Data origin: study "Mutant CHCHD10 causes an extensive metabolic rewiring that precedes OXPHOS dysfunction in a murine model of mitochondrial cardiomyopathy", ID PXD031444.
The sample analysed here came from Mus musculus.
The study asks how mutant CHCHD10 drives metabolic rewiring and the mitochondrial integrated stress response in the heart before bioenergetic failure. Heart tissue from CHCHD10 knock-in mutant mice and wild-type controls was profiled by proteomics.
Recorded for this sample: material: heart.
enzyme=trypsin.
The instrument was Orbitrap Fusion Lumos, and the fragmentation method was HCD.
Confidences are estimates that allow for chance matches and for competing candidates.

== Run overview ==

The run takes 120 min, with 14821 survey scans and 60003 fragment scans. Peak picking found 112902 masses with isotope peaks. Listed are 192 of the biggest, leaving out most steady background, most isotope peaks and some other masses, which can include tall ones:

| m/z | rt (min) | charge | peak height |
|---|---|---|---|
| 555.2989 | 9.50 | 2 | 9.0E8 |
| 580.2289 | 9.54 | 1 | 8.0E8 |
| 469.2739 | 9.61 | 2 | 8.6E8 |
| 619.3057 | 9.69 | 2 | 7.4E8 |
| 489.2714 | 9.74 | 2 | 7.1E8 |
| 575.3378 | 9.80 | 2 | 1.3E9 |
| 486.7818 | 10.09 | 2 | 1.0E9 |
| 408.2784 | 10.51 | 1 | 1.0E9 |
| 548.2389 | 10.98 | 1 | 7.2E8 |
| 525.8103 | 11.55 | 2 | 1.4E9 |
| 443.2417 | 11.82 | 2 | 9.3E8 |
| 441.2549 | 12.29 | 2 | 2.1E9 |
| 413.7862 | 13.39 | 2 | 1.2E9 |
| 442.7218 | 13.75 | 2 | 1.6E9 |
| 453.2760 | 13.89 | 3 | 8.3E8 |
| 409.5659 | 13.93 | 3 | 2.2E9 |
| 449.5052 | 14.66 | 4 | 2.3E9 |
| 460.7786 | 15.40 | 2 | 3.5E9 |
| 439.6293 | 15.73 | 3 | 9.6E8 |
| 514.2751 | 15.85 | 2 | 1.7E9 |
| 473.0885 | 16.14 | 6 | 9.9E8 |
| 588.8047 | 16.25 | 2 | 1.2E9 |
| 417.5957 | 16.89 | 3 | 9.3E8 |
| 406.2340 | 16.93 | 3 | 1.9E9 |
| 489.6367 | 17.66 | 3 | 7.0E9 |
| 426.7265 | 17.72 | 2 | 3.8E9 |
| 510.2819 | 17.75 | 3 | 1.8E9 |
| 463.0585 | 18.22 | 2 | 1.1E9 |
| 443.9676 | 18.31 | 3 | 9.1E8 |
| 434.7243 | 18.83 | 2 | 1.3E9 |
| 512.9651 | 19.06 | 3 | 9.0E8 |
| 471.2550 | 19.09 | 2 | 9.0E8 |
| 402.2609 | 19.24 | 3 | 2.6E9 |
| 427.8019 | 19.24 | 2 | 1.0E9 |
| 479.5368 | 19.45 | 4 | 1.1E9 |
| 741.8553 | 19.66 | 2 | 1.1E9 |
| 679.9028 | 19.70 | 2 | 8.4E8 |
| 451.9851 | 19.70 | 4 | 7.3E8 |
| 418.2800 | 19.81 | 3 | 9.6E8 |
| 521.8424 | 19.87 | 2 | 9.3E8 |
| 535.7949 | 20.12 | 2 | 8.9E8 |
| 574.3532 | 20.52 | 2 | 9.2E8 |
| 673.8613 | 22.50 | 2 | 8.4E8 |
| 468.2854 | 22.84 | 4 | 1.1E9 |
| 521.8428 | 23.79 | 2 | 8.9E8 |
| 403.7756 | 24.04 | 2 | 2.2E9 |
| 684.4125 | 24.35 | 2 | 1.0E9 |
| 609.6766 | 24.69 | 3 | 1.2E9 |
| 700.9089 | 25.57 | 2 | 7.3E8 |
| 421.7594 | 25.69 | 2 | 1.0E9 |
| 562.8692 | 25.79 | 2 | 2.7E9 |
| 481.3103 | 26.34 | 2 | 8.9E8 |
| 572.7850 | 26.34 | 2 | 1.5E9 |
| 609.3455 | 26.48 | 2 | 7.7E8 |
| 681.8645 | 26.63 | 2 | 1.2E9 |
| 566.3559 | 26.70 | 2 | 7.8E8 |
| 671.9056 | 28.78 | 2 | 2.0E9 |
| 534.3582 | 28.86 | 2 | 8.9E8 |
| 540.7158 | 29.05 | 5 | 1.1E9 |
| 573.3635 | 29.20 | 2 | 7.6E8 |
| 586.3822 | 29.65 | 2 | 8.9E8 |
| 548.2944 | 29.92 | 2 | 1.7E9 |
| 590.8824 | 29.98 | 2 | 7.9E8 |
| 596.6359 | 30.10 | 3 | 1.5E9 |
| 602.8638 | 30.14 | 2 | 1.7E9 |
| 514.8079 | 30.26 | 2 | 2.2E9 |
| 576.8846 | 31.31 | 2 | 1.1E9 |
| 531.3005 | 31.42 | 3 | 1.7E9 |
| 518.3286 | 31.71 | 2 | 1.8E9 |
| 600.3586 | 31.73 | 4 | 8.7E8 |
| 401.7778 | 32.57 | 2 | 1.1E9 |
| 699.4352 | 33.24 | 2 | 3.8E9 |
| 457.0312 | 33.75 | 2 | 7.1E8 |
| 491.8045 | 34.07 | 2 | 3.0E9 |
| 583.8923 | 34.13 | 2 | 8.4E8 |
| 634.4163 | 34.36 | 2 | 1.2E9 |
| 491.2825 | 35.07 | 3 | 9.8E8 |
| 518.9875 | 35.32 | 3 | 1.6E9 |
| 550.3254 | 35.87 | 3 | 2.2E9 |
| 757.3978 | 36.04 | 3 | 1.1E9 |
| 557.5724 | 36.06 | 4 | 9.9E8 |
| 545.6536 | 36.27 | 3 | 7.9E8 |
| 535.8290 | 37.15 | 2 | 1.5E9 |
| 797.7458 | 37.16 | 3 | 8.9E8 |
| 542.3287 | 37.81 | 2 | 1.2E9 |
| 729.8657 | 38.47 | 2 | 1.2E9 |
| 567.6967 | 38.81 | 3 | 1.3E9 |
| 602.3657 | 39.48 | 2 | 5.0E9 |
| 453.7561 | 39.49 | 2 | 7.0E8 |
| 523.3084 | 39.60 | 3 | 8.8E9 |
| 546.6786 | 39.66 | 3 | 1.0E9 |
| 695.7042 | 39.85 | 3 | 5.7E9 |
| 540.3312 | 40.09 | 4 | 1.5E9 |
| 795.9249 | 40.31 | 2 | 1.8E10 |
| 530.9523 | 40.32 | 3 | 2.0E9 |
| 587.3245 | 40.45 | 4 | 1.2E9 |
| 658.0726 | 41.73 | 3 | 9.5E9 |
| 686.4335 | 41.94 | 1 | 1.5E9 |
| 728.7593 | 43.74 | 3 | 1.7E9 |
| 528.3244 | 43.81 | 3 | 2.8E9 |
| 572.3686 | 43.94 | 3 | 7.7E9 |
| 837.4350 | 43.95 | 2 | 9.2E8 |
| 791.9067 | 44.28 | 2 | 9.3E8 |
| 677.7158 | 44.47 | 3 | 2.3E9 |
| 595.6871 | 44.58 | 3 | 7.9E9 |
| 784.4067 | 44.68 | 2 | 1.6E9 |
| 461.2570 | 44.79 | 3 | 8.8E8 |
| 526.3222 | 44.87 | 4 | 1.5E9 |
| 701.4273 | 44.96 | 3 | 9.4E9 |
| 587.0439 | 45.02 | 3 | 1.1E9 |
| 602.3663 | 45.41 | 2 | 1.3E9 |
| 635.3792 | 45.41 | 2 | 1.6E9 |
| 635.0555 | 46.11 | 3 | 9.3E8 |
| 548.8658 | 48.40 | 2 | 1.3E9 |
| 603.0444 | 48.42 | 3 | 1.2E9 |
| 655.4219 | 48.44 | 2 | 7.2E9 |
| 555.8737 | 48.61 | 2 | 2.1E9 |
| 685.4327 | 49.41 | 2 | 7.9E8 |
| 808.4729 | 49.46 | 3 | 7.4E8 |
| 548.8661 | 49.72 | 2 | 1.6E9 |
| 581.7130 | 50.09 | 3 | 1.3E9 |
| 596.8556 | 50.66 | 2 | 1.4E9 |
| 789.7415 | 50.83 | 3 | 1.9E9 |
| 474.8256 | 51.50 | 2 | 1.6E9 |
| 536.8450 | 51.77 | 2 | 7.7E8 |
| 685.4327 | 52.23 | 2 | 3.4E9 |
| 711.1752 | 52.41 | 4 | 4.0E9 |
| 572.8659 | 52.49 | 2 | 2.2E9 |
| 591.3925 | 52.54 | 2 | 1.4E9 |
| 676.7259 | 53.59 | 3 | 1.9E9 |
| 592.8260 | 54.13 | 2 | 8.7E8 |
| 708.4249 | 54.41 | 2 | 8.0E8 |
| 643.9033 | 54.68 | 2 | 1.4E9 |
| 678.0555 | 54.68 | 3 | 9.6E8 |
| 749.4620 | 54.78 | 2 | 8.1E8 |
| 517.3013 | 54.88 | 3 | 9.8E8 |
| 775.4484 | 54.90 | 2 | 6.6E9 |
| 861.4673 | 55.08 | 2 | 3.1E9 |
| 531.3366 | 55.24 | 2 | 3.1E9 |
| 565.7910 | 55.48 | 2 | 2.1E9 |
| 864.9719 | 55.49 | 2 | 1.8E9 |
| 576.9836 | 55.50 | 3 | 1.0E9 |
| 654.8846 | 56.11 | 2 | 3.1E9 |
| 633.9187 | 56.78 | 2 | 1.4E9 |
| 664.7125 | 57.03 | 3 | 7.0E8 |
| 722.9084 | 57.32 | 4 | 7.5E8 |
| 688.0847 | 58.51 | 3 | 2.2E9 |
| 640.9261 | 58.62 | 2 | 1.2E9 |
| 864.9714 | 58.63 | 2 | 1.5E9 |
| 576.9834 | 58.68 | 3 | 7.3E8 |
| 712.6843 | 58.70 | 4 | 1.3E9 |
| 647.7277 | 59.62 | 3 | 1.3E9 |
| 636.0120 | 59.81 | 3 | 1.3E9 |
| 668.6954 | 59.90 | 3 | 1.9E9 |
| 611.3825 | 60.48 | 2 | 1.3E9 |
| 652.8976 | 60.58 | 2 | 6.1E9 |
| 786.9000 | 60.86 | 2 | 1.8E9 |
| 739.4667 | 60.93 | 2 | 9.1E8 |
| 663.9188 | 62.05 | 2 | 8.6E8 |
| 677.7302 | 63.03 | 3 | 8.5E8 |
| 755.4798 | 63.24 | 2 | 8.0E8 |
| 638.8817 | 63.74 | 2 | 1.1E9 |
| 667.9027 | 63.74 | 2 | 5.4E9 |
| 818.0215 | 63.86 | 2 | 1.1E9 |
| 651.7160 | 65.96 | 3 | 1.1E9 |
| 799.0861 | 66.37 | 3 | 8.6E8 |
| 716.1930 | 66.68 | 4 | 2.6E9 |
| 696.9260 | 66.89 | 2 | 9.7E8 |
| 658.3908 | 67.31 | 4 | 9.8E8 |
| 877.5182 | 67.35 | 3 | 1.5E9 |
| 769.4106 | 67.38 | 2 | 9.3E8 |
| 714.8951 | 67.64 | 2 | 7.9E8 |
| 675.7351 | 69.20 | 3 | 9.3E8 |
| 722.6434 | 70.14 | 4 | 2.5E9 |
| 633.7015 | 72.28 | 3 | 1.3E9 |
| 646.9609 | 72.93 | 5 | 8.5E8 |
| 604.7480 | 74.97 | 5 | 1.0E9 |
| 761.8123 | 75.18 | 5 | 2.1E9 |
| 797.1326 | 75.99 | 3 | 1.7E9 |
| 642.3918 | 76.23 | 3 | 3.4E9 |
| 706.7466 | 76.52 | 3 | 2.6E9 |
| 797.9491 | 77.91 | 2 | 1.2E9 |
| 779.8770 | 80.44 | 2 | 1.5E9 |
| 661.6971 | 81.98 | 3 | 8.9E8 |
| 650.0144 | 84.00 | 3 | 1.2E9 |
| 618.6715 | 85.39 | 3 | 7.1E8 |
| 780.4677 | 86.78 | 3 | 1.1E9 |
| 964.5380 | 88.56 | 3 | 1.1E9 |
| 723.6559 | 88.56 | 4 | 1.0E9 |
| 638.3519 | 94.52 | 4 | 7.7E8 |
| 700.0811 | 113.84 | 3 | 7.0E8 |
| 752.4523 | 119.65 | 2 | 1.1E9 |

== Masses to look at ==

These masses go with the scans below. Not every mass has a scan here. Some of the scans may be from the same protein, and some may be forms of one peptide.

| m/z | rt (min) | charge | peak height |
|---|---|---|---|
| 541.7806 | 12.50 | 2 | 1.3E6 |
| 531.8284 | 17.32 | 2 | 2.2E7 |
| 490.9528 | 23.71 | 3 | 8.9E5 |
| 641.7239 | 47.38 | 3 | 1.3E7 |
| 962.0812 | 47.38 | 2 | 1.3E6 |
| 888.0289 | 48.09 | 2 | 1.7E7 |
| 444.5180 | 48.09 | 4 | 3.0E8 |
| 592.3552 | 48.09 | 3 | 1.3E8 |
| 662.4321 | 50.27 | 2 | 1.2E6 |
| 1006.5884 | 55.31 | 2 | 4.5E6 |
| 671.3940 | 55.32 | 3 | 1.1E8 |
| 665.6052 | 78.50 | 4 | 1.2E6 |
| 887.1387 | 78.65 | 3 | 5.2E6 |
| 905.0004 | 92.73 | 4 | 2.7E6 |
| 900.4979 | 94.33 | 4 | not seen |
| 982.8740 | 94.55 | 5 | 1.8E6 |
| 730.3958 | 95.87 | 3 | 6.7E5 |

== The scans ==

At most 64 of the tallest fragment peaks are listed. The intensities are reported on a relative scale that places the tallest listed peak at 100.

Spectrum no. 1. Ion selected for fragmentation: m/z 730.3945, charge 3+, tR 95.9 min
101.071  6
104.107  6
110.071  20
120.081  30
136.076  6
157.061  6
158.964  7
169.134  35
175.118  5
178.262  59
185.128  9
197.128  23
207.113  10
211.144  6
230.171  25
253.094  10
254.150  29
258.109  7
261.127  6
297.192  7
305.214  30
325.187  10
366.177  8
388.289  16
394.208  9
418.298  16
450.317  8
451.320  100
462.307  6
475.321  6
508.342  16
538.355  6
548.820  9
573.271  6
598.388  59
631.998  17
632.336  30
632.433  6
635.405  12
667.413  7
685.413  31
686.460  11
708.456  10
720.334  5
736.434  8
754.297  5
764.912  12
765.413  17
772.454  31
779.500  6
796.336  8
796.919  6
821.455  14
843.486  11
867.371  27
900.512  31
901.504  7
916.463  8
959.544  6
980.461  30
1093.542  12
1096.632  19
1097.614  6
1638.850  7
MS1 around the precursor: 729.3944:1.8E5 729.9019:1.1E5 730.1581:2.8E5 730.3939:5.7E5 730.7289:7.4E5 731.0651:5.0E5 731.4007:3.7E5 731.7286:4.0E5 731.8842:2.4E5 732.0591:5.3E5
Sequences that fit:
1. LAMQEFM[Oxidation]ILPVGASSFK[TMTpro], high, 98%
Fragment ions: 451.320: y1 | 598.388: y2 | 685.413: y3 | 772.454: y4 | 843.486: y5 | 900.512: y6 | 1096.632: y8 | 548.820: y8^2 | 185.128: b2 | 573.271: b5 | 720.334: b6 | 867.371: b7 | 980.461: b8 | 1093.542: b9 | 667.413: y3-H2O | 916.463: b8-CH4SO | 169.134: internal PV-CO | 197.128: internal PV | 211.144: internal LP | 254.150: internal PVG | 258.109: internal QE | 261.127: internal M[Oxidation]I | 325.187: internal PVGA | 101.071: Q immonium | 120.081: F immonium | 305.214: intact tag

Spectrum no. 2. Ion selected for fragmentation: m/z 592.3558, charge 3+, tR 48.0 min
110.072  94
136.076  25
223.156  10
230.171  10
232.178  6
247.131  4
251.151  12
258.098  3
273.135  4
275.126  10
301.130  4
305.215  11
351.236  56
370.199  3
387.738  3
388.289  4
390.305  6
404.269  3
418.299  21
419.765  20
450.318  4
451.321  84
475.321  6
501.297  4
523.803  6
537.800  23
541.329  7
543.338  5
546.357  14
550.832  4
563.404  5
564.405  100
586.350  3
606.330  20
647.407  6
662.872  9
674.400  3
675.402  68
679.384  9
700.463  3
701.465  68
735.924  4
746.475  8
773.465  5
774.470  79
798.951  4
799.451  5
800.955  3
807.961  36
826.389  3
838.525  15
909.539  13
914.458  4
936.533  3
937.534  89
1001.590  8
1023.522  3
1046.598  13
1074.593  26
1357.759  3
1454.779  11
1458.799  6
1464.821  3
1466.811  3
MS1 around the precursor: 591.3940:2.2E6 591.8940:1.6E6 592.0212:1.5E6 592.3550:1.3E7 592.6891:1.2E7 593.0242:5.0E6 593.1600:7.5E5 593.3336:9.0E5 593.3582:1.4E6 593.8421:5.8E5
Sequences that fit:
1. [TMTpro]-IGAEVYHHLK[TMTpro], high, 99%
Fragment ions: 451.321: y1 | 564.405: y2 | 701.465: y3 | 351.236: y3^2 | 838.525: y4 | 419.765: y4^2 | 1001.590: y5 | 501.297: y5^2 | 550.832: y6^2 | 1357.759: y9 | 679.384: y9^2 | 418.299: b1 | 475.321: b2 | 546.357: b3 | 675.402: b4 | 774.470: b5 | 937.534: b6 | 1074.593: b7 | 537.800: b7^2 | 606.330: b8^2 | 662.872: b9^2 | 390.305: a1 | 647.407: a4 | 746.475: a5 | 909.539: a6 | 1046.598: a7 | 586.350: p-H2O^3 | 223.156: internal HL-CO | 247.131: internal HH-CO | 251.151: internal HL | 273.135: internal YH-CO | 275.126: internal HH | 301.130: internal YH | 110.072: H immonium | 136.076: Y immonium | 305.215: intact tag

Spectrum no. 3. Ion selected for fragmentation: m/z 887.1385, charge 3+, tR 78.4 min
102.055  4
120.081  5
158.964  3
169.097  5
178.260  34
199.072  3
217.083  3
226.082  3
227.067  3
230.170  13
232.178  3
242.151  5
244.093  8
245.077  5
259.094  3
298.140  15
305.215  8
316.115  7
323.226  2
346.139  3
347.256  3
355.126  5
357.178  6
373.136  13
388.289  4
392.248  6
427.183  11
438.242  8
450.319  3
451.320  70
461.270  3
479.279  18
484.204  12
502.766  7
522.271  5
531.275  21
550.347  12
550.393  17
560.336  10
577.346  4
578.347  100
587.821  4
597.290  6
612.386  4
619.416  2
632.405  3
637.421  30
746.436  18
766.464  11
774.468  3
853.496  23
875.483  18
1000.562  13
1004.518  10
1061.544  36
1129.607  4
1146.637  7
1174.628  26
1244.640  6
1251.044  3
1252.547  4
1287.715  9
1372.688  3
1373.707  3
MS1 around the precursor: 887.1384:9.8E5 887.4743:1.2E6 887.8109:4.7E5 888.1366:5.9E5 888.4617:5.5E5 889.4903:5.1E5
Sequences that fit:
1. [TMTpro]-SSVPAEEGLIQDEFSESVK[TMTpro], high, 99%
Fragment ions: 451.320: y1 | 550.393: y2 | 637.421: y3 | 766.464: y4 | 853.496: y5 | 1000.562: y6 | 1129.607: y7 | 1244.640: y8 | 1372.688: y9 | 392.248: b1 | 479.279: b2 | 578.347: b3 | 746.436: b5 | 875.483: b6 | 1004.518: b7 | 1061.544: b8 | 1174.628: b9 | 1287.715: b10 | 619.416: y3-H2O | 461.270: b2-H2O | 560.336: b3-H2O | 550.347: a3 | 1146.637: a9 | 169.097: internal PA | 199.072: internal SE-H2O | 217.083: internal SE | 227.067: internal DE-H2O | 242.151: internal IQ | 244.093: internal QD | 245.077: internal DE | 259.094: internal EE | 298.140: internal PAE | 316.115: internal EEG | 355.126: internal QDE-H2O | 357.178: internal IQD | 373.136: internal QDE | 427.183: internal PAEE | 484.204: internal PAEEG | 597.290: internal PAEEGL | 102.055: E immonium | 120.081: F immonium | 305.215: intact tag

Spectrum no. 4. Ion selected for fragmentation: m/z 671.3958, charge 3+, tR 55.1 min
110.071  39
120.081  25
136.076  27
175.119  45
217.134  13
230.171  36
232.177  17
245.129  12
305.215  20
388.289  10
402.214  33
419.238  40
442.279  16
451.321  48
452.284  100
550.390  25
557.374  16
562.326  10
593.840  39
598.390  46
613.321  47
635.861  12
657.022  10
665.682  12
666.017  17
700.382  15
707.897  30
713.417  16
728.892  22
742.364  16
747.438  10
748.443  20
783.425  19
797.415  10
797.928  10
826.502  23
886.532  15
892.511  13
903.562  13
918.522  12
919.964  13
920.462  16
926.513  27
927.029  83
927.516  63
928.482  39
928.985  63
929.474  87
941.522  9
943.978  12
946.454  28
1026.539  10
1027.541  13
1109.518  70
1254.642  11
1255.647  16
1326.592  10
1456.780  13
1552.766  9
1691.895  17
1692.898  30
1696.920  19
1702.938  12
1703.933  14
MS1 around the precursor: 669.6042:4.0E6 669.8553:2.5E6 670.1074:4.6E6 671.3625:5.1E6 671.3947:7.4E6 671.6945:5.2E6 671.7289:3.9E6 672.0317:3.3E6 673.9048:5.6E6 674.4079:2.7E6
Sequences that fit:
1. [TMTpro]-NGK[TMTpro]YDLDFK[TMTpro], high, 99%
Fragment ions: 451.321: y1 | 598.390: y2 | 713.417: y3 | 826.502: y4 | 941.522: y5 | 593.840: b5^2 | 707.897: b7^2 | 120.081: F immonium | 136.076: Y immonium | 305.215: intact tag
Looks chimeric with: [TMTpro]-RILTDYGFEGHPFR (3+, m/z 671.36): 175.119: y1 | 419.238: y3 | 613.321: y5 | 742.364: y6 | 903.562: b5 | 946.454: y8 | 1109.518: y9 | 1456.780: b10

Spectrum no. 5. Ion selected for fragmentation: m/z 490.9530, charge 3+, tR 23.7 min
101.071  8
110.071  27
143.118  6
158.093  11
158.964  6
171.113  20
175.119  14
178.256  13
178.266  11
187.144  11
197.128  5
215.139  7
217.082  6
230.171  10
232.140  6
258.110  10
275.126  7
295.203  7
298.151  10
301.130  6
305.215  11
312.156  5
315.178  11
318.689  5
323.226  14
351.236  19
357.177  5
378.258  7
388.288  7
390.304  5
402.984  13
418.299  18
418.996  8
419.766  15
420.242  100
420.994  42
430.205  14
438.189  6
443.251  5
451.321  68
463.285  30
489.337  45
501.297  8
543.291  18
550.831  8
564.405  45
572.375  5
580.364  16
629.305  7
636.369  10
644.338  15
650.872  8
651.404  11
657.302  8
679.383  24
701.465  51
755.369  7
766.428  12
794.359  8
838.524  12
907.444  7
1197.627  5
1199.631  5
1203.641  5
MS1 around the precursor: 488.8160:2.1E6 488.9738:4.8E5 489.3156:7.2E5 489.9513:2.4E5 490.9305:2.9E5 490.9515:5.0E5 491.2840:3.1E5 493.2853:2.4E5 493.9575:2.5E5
Against scan 2, this peptide measures about 304.21 Da lighter. Recurring here: that scan's y2, y3, y3^2, y4, y4^2, y5^2, y6^2 and y9^2. Moved by the same mass: scan 2's b2 to 171.113.
Sequences that fit:
1. IGAEVYHHLK[TMTpro], high, 99%
Fragment ions: 451.321: y1 | 564.405: y2 | 701.465: y3 | 351.236: y3^2 | 838.524: y4 | 419.766: y4^2 | 501.297: y5^2 | 550.831: y6^2 | 650.872: y8^2 | 679.383: y9^2 | 171.113: b2 | 907.444: b8 | 143.118: a2 | 258.110: internal GAE | 357.177: internal GAEV | 438.189: internal YHH | 110.071: H immonium | 305.215: intact tag

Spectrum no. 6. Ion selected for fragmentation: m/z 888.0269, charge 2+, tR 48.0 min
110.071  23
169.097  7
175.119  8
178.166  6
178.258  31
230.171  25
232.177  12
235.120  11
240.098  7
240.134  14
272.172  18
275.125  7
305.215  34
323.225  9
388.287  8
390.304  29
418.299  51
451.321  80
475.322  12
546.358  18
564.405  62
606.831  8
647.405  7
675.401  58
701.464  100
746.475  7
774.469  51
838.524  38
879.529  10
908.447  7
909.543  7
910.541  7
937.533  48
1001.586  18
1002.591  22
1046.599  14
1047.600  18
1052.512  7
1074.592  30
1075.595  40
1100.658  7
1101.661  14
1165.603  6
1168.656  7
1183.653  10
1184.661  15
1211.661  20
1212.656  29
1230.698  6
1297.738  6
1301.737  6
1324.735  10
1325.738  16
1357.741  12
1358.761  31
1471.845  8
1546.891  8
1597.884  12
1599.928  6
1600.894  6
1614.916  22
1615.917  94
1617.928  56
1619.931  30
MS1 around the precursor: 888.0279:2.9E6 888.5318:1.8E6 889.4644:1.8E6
The same neutral mass as scan 2, in a different charge state and at about the same time. Shared peaks include scan 2's b5, b6, b7, y1, y2, y3, y4 and y5.
Sequences that fit:
1. [TMTpro]-IGAEVYHHLK[TMTpro], high, 99%
Fragment ions: 451.321: y1 | 564.405: y2 | 701.464: y3 | 838.524: y4 | 1001.586: y5 | 1100.658: y6 | 418.299: b1 | 475.322: b2 | 546.358: b3 | 675.401: b4 | 774.469: b5 | 937.533: b6 | 1074.592: b7 | 1211.661: b8 | 1324.735: b9 | 390.304: a1 | 647.405: a4 | 746.475: a5 | 909.543: a6 | 1046.599: a7 | 1183.653: a8 | 275.125: internal HH | 110.071: H immonium | 305.215: intact tag | 910.541: a6 M+1 | 1002.591: y5 M+1 | 1047.600: a7 M+1 | 1075.595: b7 M+1 | 1184.661: a8 M+1 | 1212.656: b8 M+1

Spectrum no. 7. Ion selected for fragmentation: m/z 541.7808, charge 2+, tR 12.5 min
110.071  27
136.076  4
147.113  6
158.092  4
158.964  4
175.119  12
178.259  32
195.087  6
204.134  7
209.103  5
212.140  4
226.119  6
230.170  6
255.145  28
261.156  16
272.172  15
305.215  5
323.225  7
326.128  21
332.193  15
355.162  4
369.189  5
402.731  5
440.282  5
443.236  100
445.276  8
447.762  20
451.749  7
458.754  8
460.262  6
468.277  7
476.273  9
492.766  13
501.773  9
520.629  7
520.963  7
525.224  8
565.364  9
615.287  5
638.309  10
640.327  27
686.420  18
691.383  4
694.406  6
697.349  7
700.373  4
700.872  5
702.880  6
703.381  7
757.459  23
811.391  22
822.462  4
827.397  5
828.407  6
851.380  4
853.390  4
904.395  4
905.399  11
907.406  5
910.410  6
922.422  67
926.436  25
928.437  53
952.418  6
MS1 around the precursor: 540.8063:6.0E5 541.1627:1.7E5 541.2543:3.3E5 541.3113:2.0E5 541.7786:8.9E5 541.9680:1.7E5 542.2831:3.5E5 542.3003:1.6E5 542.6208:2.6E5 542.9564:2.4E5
Sequences that fit:
1. [TMTpro]-YGDGNPR, high, 98%
Fragment ions: 175.119: y1 | 272.172: y2 | 443.236: y4 | 615.287: y6 | 468.277: b1 | 640.327: b3 | 697.349: b4 | 811.391: b5 | 158.092: y1-NH3 | 255.145: y2-NH3 | 369.189: y3-NH3 | 440.282: a1 | 136.076: Y immonium | 305.215: intact tag

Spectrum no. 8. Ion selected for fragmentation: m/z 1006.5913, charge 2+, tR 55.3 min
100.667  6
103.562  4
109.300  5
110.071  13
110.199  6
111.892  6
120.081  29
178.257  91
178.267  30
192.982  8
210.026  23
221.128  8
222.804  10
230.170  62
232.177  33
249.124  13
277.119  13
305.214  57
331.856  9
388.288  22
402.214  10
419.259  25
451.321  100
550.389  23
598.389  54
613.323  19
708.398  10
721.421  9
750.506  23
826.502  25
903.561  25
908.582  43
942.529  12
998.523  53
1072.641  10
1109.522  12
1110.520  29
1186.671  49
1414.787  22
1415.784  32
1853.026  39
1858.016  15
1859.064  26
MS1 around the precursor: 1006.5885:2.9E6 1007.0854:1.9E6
The same neutral mass as scan 4, at another charge and at about the same time. Shared peaks include scan 4's y1, y2 and y4.
Sequences that fit:
1. [TMTpro]-NGK[TMTpro]YDLDFK[TMTpro], high, 98%
Fragment ions: 451.321: y1 | 598.389: y2 | 826.502: y4 | 419.259: b1 | 908.582: b3 | 1186.671: b5 | 1414.787: b7 | 120.081: F immonium | 305.214: intact tag | 1415.784: b7 M+1

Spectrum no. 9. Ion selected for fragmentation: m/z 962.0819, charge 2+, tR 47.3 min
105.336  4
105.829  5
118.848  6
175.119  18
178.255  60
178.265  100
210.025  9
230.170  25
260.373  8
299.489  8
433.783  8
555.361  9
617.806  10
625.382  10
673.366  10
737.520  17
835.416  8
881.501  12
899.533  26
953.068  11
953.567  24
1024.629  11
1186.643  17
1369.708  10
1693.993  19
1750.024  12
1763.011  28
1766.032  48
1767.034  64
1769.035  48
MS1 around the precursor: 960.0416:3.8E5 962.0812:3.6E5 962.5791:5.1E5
Sequences that fit:
1. [TMTpro]-K[TMTpro]GTELLLQQER, fairly high, 90%
Fragment ions: 175.119: y1 | 673.366: y5 | 899.533: y7 | 1186.643: y10 | 737.520: b1 | 1024.629: b4 | 953.068: p-H2O^2 | 953.567: p-NH3^2

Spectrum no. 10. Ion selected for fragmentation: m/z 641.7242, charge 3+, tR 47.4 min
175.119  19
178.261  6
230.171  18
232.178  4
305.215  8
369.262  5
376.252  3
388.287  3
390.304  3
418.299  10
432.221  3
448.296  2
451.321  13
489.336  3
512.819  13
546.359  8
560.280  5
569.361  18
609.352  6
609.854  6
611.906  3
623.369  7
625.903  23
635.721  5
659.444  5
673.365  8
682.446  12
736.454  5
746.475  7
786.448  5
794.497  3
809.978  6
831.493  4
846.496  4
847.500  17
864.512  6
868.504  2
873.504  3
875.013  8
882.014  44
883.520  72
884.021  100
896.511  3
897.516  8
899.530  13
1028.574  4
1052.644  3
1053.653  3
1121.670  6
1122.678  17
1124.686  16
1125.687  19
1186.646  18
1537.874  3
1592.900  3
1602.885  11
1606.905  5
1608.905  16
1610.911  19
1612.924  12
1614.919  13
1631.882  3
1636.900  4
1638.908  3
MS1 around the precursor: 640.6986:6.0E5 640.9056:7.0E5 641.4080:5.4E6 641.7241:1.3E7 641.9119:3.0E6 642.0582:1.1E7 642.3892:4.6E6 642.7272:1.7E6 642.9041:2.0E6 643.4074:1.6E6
The same neutral mass as scan 9, in a different charge state and at about the same time. Shared peaks include scan 9's y1, y5, y7 and y10.
Sequences that fit:
1. [TMTpro]-K[TMTpro]GTELLLQQER, high, 99%
Fragment ions: 175.119: y1 | 432.221: y3 | 560.280: y4 | 673.365: y5 | 786.448: y6 | 899.530: y7 | 1028.574: y8 | 1186.646: y10 | 369.262: b1^2 | 448.296: b3^2 | 512.819: b4^2 | 569.361: b5^2 | 625.903: b6^2 | 682.446: b7^2 | 746.475: b8^2 | 635.721: p-H2O^3 | 305.215: intact tag

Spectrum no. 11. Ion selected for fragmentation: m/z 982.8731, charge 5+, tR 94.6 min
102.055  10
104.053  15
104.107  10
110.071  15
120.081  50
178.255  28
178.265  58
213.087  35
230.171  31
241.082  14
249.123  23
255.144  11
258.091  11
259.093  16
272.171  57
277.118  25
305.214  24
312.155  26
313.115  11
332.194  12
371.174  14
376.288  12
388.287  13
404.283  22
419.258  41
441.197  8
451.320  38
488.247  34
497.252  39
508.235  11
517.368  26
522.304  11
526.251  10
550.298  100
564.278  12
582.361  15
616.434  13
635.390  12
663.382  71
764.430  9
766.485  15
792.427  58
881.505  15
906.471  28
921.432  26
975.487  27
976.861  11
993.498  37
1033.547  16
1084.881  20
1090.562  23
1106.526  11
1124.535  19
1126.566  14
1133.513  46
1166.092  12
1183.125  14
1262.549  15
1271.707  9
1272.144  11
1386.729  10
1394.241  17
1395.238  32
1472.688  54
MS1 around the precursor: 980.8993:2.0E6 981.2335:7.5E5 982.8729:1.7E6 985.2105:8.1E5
Sequences that fit:
1. [TMTpro]-NMIENSMFEEEPDVVDLAK[TMTpro]EPC[Carbamidomethyl]LHPLEPDEVEYEPR picked at isotope +2, fairly high, 90%
Fragment ions: 272.171: y2 | 564.278: y4 | 921.432: y7 | 1133.513: y9 | 1262.549: y10 | 1472.688: y12 | 419.258: b1 | 550.298: b2 | 663.382: b3 | 792.427: b4 | 906.471: b5 | 993.498: b6 | 1124.535: b7 | 255.144: y2-NH3 | 975.487: b6-H2O | 1106.526: b7-H2O | 522.304: a2 | 635.390: a3 | 764.430: a4 | 213.087: internal PD | 241.082: internal EE-H2O | 249.123: internal FE-CO | 258.091: internal PC[Carbamidomethyl] | 259.093: internal EE | 277.118: internal FE | 312.155: internal PDV | 371.174: internal PC[Carbamidomethyl]L | 441.197: internal EPDV | 508.235: internal PC[Carbamidomethyl]LH | 526.251: internal PDVVD | 102.055: E immonium | 104.053: M immonium | 110.071: H immonium | 120.081: F immonium | 305.214: intact tag

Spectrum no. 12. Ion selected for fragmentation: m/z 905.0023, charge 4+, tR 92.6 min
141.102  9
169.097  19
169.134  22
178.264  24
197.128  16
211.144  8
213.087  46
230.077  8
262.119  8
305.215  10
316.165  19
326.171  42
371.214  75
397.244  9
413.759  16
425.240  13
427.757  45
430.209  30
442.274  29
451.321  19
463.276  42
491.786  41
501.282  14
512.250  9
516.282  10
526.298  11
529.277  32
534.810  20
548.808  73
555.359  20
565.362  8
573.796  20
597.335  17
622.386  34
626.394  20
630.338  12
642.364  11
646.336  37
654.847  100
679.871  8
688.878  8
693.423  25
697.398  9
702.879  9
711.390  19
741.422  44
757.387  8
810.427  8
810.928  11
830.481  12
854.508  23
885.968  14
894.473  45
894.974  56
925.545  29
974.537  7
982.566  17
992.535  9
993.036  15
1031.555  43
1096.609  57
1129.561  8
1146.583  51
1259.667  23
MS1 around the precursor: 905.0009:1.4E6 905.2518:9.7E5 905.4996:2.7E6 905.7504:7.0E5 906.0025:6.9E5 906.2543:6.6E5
Sequences that fit:
1. [TMTpro]-HIADLAGNPDLVLPVPAFNVIN[Deamidated]GGSHAGNK[TMTpro], high, 99%
Fragment ions: 451.321: y1 | 565.362: y2 | 622.386: y3 | 693.423: y4 | 830.481: y5 | 974.537: y7 | 1031.555: y8 | 516.282: y8^2 | 1146.583: y9 | 573.796: y9^2 | 1259.667: y10 | 630.338: y10^2 | 679.871: y11^2 | 810.427: y13^2 | 894.473: y15^2 | 992.535: y17^2 | 442.274: b1 | 555.359: b2 | 626.394: b3 | 741.422: b4 | 371.214: b4^2 | 854.508: b5 | 427.757: b5^2 | 925.545: b6 | 463.276: b6^2 | 982.566: b7 | 491.786: b7^2 | 1096.609: b8 | 548.808: b8^2 | 597.335: b9^2 | 654.847: b10^2 | 711.390: b11^2 | 1129.561: y9-NH3 | 646.336: b10-NH3^2 | 702.879: b11-NH3^2 | 141.102: internal PA-CO | 169.097: internal PA | 169.134: internal PV-CO | 197.128: internal PV | 211.144: internal LP | 213.087: internal PD | 230.077: internal N[Deamidated]GG | 262.119: internal FN | 316.165: internal PAF | 326.171: internal PDL | 425.240: internal PDLV | 430.209: internal PAFN | 529.277: internal PAFNV | 642.364: internal PAFNVI | 305.215: intact tag | 810.928: y13^2 M+1 | 894.974: y15^2 M+1 | 993.036: y17^2 M+1

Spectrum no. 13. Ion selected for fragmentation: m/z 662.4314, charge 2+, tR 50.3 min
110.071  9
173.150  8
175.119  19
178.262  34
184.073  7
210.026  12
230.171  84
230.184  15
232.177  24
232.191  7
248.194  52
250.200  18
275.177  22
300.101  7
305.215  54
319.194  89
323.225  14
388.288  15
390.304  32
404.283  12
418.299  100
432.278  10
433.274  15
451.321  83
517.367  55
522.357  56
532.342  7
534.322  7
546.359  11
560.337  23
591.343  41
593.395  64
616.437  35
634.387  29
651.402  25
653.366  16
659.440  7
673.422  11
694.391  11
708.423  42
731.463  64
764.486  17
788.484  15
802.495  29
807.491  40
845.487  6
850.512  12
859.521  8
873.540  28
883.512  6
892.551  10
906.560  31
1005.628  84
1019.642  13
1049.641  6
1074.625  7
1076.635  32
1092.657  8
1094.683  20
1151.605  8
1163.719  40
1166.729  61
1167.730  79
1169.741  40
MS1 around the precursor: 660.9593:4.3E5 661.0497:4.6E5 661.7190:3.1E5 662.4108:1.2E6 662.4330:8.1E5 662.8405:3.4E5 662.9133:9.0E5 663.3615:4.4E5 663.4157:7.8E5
Sequences that fit:
1. [TMTpro]-LVVDAAK[TMTpro], high, 99%
Fragment ions: 451.321: y1 | 522.357: y2 | 593.395: y3 | 708.423: y4 | 807.491: y5 | 906.560: y6 | 418.299: b1 | 517.367: b2 | 616.437: b3 | 731.463: b4 | 802.495: b5 | 873.540: b6 | 390.304: a1 | 305.215: intact tag

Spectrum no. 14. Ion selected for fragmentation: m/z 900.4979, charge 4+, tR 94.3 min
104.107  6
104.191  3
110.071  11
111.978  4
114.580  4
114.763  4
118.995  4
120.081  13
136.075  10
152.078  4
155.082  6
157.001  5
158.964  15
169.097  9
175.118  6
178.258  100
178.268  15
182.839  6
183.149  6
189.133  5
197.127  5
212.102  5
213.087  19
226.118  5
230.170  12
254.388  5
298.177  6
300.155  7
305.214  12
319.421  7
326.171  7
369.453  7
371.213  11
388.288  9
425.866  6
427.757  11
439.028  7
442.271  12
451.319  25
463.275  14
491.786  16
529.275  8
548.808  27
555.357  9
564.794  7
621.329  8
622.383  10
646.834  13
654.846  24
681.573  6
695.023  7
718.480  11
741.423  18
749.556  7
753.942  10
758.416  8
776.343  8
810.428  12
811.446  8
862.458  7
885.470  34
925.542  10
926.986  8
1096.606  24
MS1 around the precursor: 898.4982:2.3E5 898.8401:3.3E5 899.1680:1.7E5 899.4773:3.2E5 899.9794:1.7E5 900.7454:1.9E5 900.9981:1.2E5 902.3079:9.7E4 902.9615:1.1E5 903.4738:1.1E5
Sequences that fit:
1. [TMTpro]-HIADLAGNPDLVLPVPAFNVIN[Ammonia-loss]GGSHAGNK[TMTpro], very low, 30%
Fragment ions: 451.319: y1 | 622.383: y3 | 564.794: y9^2 | 621.329: y10^2 | 885.470: y15^2 | 442.271: b1 | 555.357: b2 | 741.423: b4 | 371.213: b4^2 | 427.757: b5^2 | 925.542: b6 | 463.275: b6^2 | 491.786: b7^2 | 1096.606: b8 | 548.808: b8^2 | 654.846: b10^2 | 300.155: internal IAD | 326.171: internal PDL | 529.275: internal PAFNV | 110.071: H immonium | 120.081: F immonium | 305.214: intact tag

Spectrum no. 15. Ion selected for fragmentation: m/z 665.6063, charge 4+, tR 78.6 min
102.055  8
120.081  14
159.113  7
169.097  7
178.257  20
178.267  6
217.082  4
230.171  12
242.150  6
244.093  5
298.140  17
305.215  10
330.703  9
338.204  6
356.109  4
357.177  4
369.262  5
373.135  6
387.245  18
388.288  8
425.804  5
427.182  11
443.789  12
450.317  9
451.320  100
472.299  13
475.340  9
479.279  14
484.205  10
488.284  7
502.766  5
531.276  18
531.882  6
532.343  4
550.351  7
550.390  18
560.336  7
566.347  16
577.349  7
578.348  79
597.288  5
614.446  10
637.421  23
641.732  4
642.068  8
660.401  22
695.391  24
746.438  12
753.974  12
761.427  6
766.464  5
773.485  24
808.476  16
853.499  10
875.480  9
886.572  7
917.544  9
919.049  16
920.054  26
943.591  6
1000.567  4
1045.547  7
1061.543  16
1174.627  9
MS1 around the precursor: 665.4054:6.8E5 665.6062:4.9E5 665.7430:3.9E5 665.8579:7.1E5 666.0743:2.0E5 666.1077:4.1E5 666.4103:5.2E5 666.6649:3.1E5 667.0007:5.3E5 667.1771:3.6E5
Same neutral mass as scan 3, at another charge and at about the same time. Recurring here: scan 3's b8, b9, y1, y2, y3, y4, y5 and y6.
Sequences that fit:
1. [TMTpro]-SSVPAEEGLIQDEFSESVK[TMTpro], high, 99%
Fragment ions: 451.320: y1 | 550.390: y2 | 637.421: y3 | 766.464: y4 | 853.499: y5 | 1000.567: y6 | 479.279: b2 | 578.348: b3 | 746.438: b5 | 875.480: b6 | 1061.543: b8 | 1174.627: b9 | 560.336: b3-H2O | 550.351: a3 | 298.140: internal PAE | 357.177: internal IQD | 373.135: internal QDE | 427.182: internal PAEE | 484.205: internal PAEEG | 597.288: internal PAEEGL | 102.055: E immonium | 120.081: F immonium | 305.215: intact tag

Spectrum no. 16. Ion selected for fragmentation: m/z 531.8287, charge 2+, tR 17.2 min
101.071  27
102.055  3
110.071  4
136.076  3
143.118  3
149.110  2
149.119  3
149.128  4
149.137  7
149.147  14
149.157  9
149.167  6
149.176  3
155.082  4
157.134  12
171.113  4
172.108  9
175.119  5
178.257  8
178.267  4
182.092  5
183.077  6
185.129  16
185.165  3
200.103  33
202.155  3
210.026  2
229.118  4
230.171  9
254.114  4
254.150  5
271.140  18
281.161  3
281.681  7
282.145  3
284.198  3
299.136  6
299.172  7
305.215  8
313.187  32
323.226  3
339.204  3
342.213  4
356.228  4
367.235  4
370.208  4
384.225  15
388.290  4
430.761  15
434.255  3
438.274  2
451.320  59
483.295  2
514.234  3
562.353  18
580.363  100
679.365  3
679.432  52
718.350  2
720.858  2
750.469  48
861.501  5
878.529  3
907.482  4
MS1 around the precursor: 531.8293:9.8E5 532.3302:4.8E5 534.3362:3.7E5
Sequences that fit:
1. IAQAVEK[TMTpro], fairly high, 95%
Fragment ions: 451.320: y1 | 580.363: y2 | 679.432: y3 | 750.469: y4 | 878.529: y5 | 185.129: b2 | 313.187: b3 | 384.225: b4 | 483.295: b5 | 562.353: y2-H2O | 861.501: y5-NH3 | 430.761: y5-H2O^2 | 157.134: a2 | 356.228: a4 | 143.118: internal AV-CO | 171.113: internal AV | 172.108: internal AQ-CO | 200.103: internal AQ | 229.118: internal VE | 271.140: internal AQA | 299.172: internal QAV | 370.208: internal AQAV | 101.071: Q immonium | 102.055: E immonium | 305.215: intact tag

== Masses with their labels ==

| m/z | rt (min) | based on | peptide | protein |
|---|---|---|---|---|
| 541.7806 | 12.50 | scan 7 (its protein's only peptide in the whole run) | [TMTpro]-YGDGNPR | Amino acid permease/ SLC12A domain-containing protein (Q8C6Y2) (rests on one peptide) |
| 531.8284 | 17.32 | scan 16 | IAQAVEK[TMTpro] | Eno3 |
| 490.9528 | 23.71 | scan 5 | IGAEVYHHLK[TMTpro] | Eno3 |
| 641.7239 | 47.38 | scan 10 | [TMTpro]-K[TMTpro]GTELLLQQER | Lnpep |
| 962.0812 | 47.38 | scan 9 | [TMTpro]-K[TMTpro]GTELLLQQER | Lnpep |
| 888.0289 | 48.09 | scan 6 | [TMTpro]-IGAEVYHHLK[TMTpro] | Eno3 |
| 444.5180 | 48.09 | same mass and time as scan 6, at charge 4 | [TMTpro]-IGAEVYHHLK[TMTpro] | Eno3 |
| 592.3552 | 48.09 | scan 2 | [TMTpro]-IGAEVYHHLK[TMTpro] | Eno3 |
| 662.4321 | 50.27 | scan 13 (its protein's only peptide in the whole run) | [TMTpro]-LVVDAAK[TMTpro] | Acap2 (rests on one peptide) |
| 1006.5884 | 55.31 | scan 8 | [TMTpro]-NGK[TMTpro]YDLDFK[TMTpro] | Eno3 |
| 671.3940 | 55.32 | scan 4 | [TMTpro]-NGK[TMTpro]YDLDFK[TMTpro] | Eno3 |
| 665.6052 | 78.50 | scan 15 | [TMTpro]-SSVPAEEGLIQDEFSESVK[TMTpro] | Lnpep |
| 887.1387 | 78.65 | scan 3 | [TMTpro]-SSVPAEEGLIQDEFSESVK[TMTpro] | Lnpep |
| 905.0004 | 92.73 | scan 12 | [TMTpro]-HIADLAGNPDLVLPVPAFNVIN[Deamidated]GGSHAGNK[TMTpro] | Eno3 |
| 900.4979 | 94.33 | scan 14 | [TMTpro]-HIADLAGNPDLVLPVPAFNVIN[Ammonia-loss]GGSHAGNK[TMTpro] (only a guess) | Eno3, if the peptide is right |
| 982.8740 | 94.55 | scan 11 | [TMTpro]-NMIENSMFEEEPDVVDLAK[TMTpro]EPC[Carbamidomethyl]LHPLEPDEVEYEPR picked at isotope +2 | Lnpep |
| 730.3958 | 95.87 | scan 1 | LAMQEFM[Oxidation]ILPVGASSFK[TMTpro] | Eno3 |

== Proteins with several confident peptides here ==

- Scans 1, 2, 4, 5, 6, 8, 12 and 16: 5 peptides of Beta-enolase (Eno3, P21550). These scans cover residues 133-179, 184-193, 254-262 and 328-334 of its 434 residues. Scan 14 may belong here too.
- Scans 3, 9, 10, 11 and 15: 3 peptides of Leucyl-cystinyl aminopeptidase (Lnpep, Q8C129). These scans cover residues 14-49, 335-353 and 624-634 of its 1025 residues.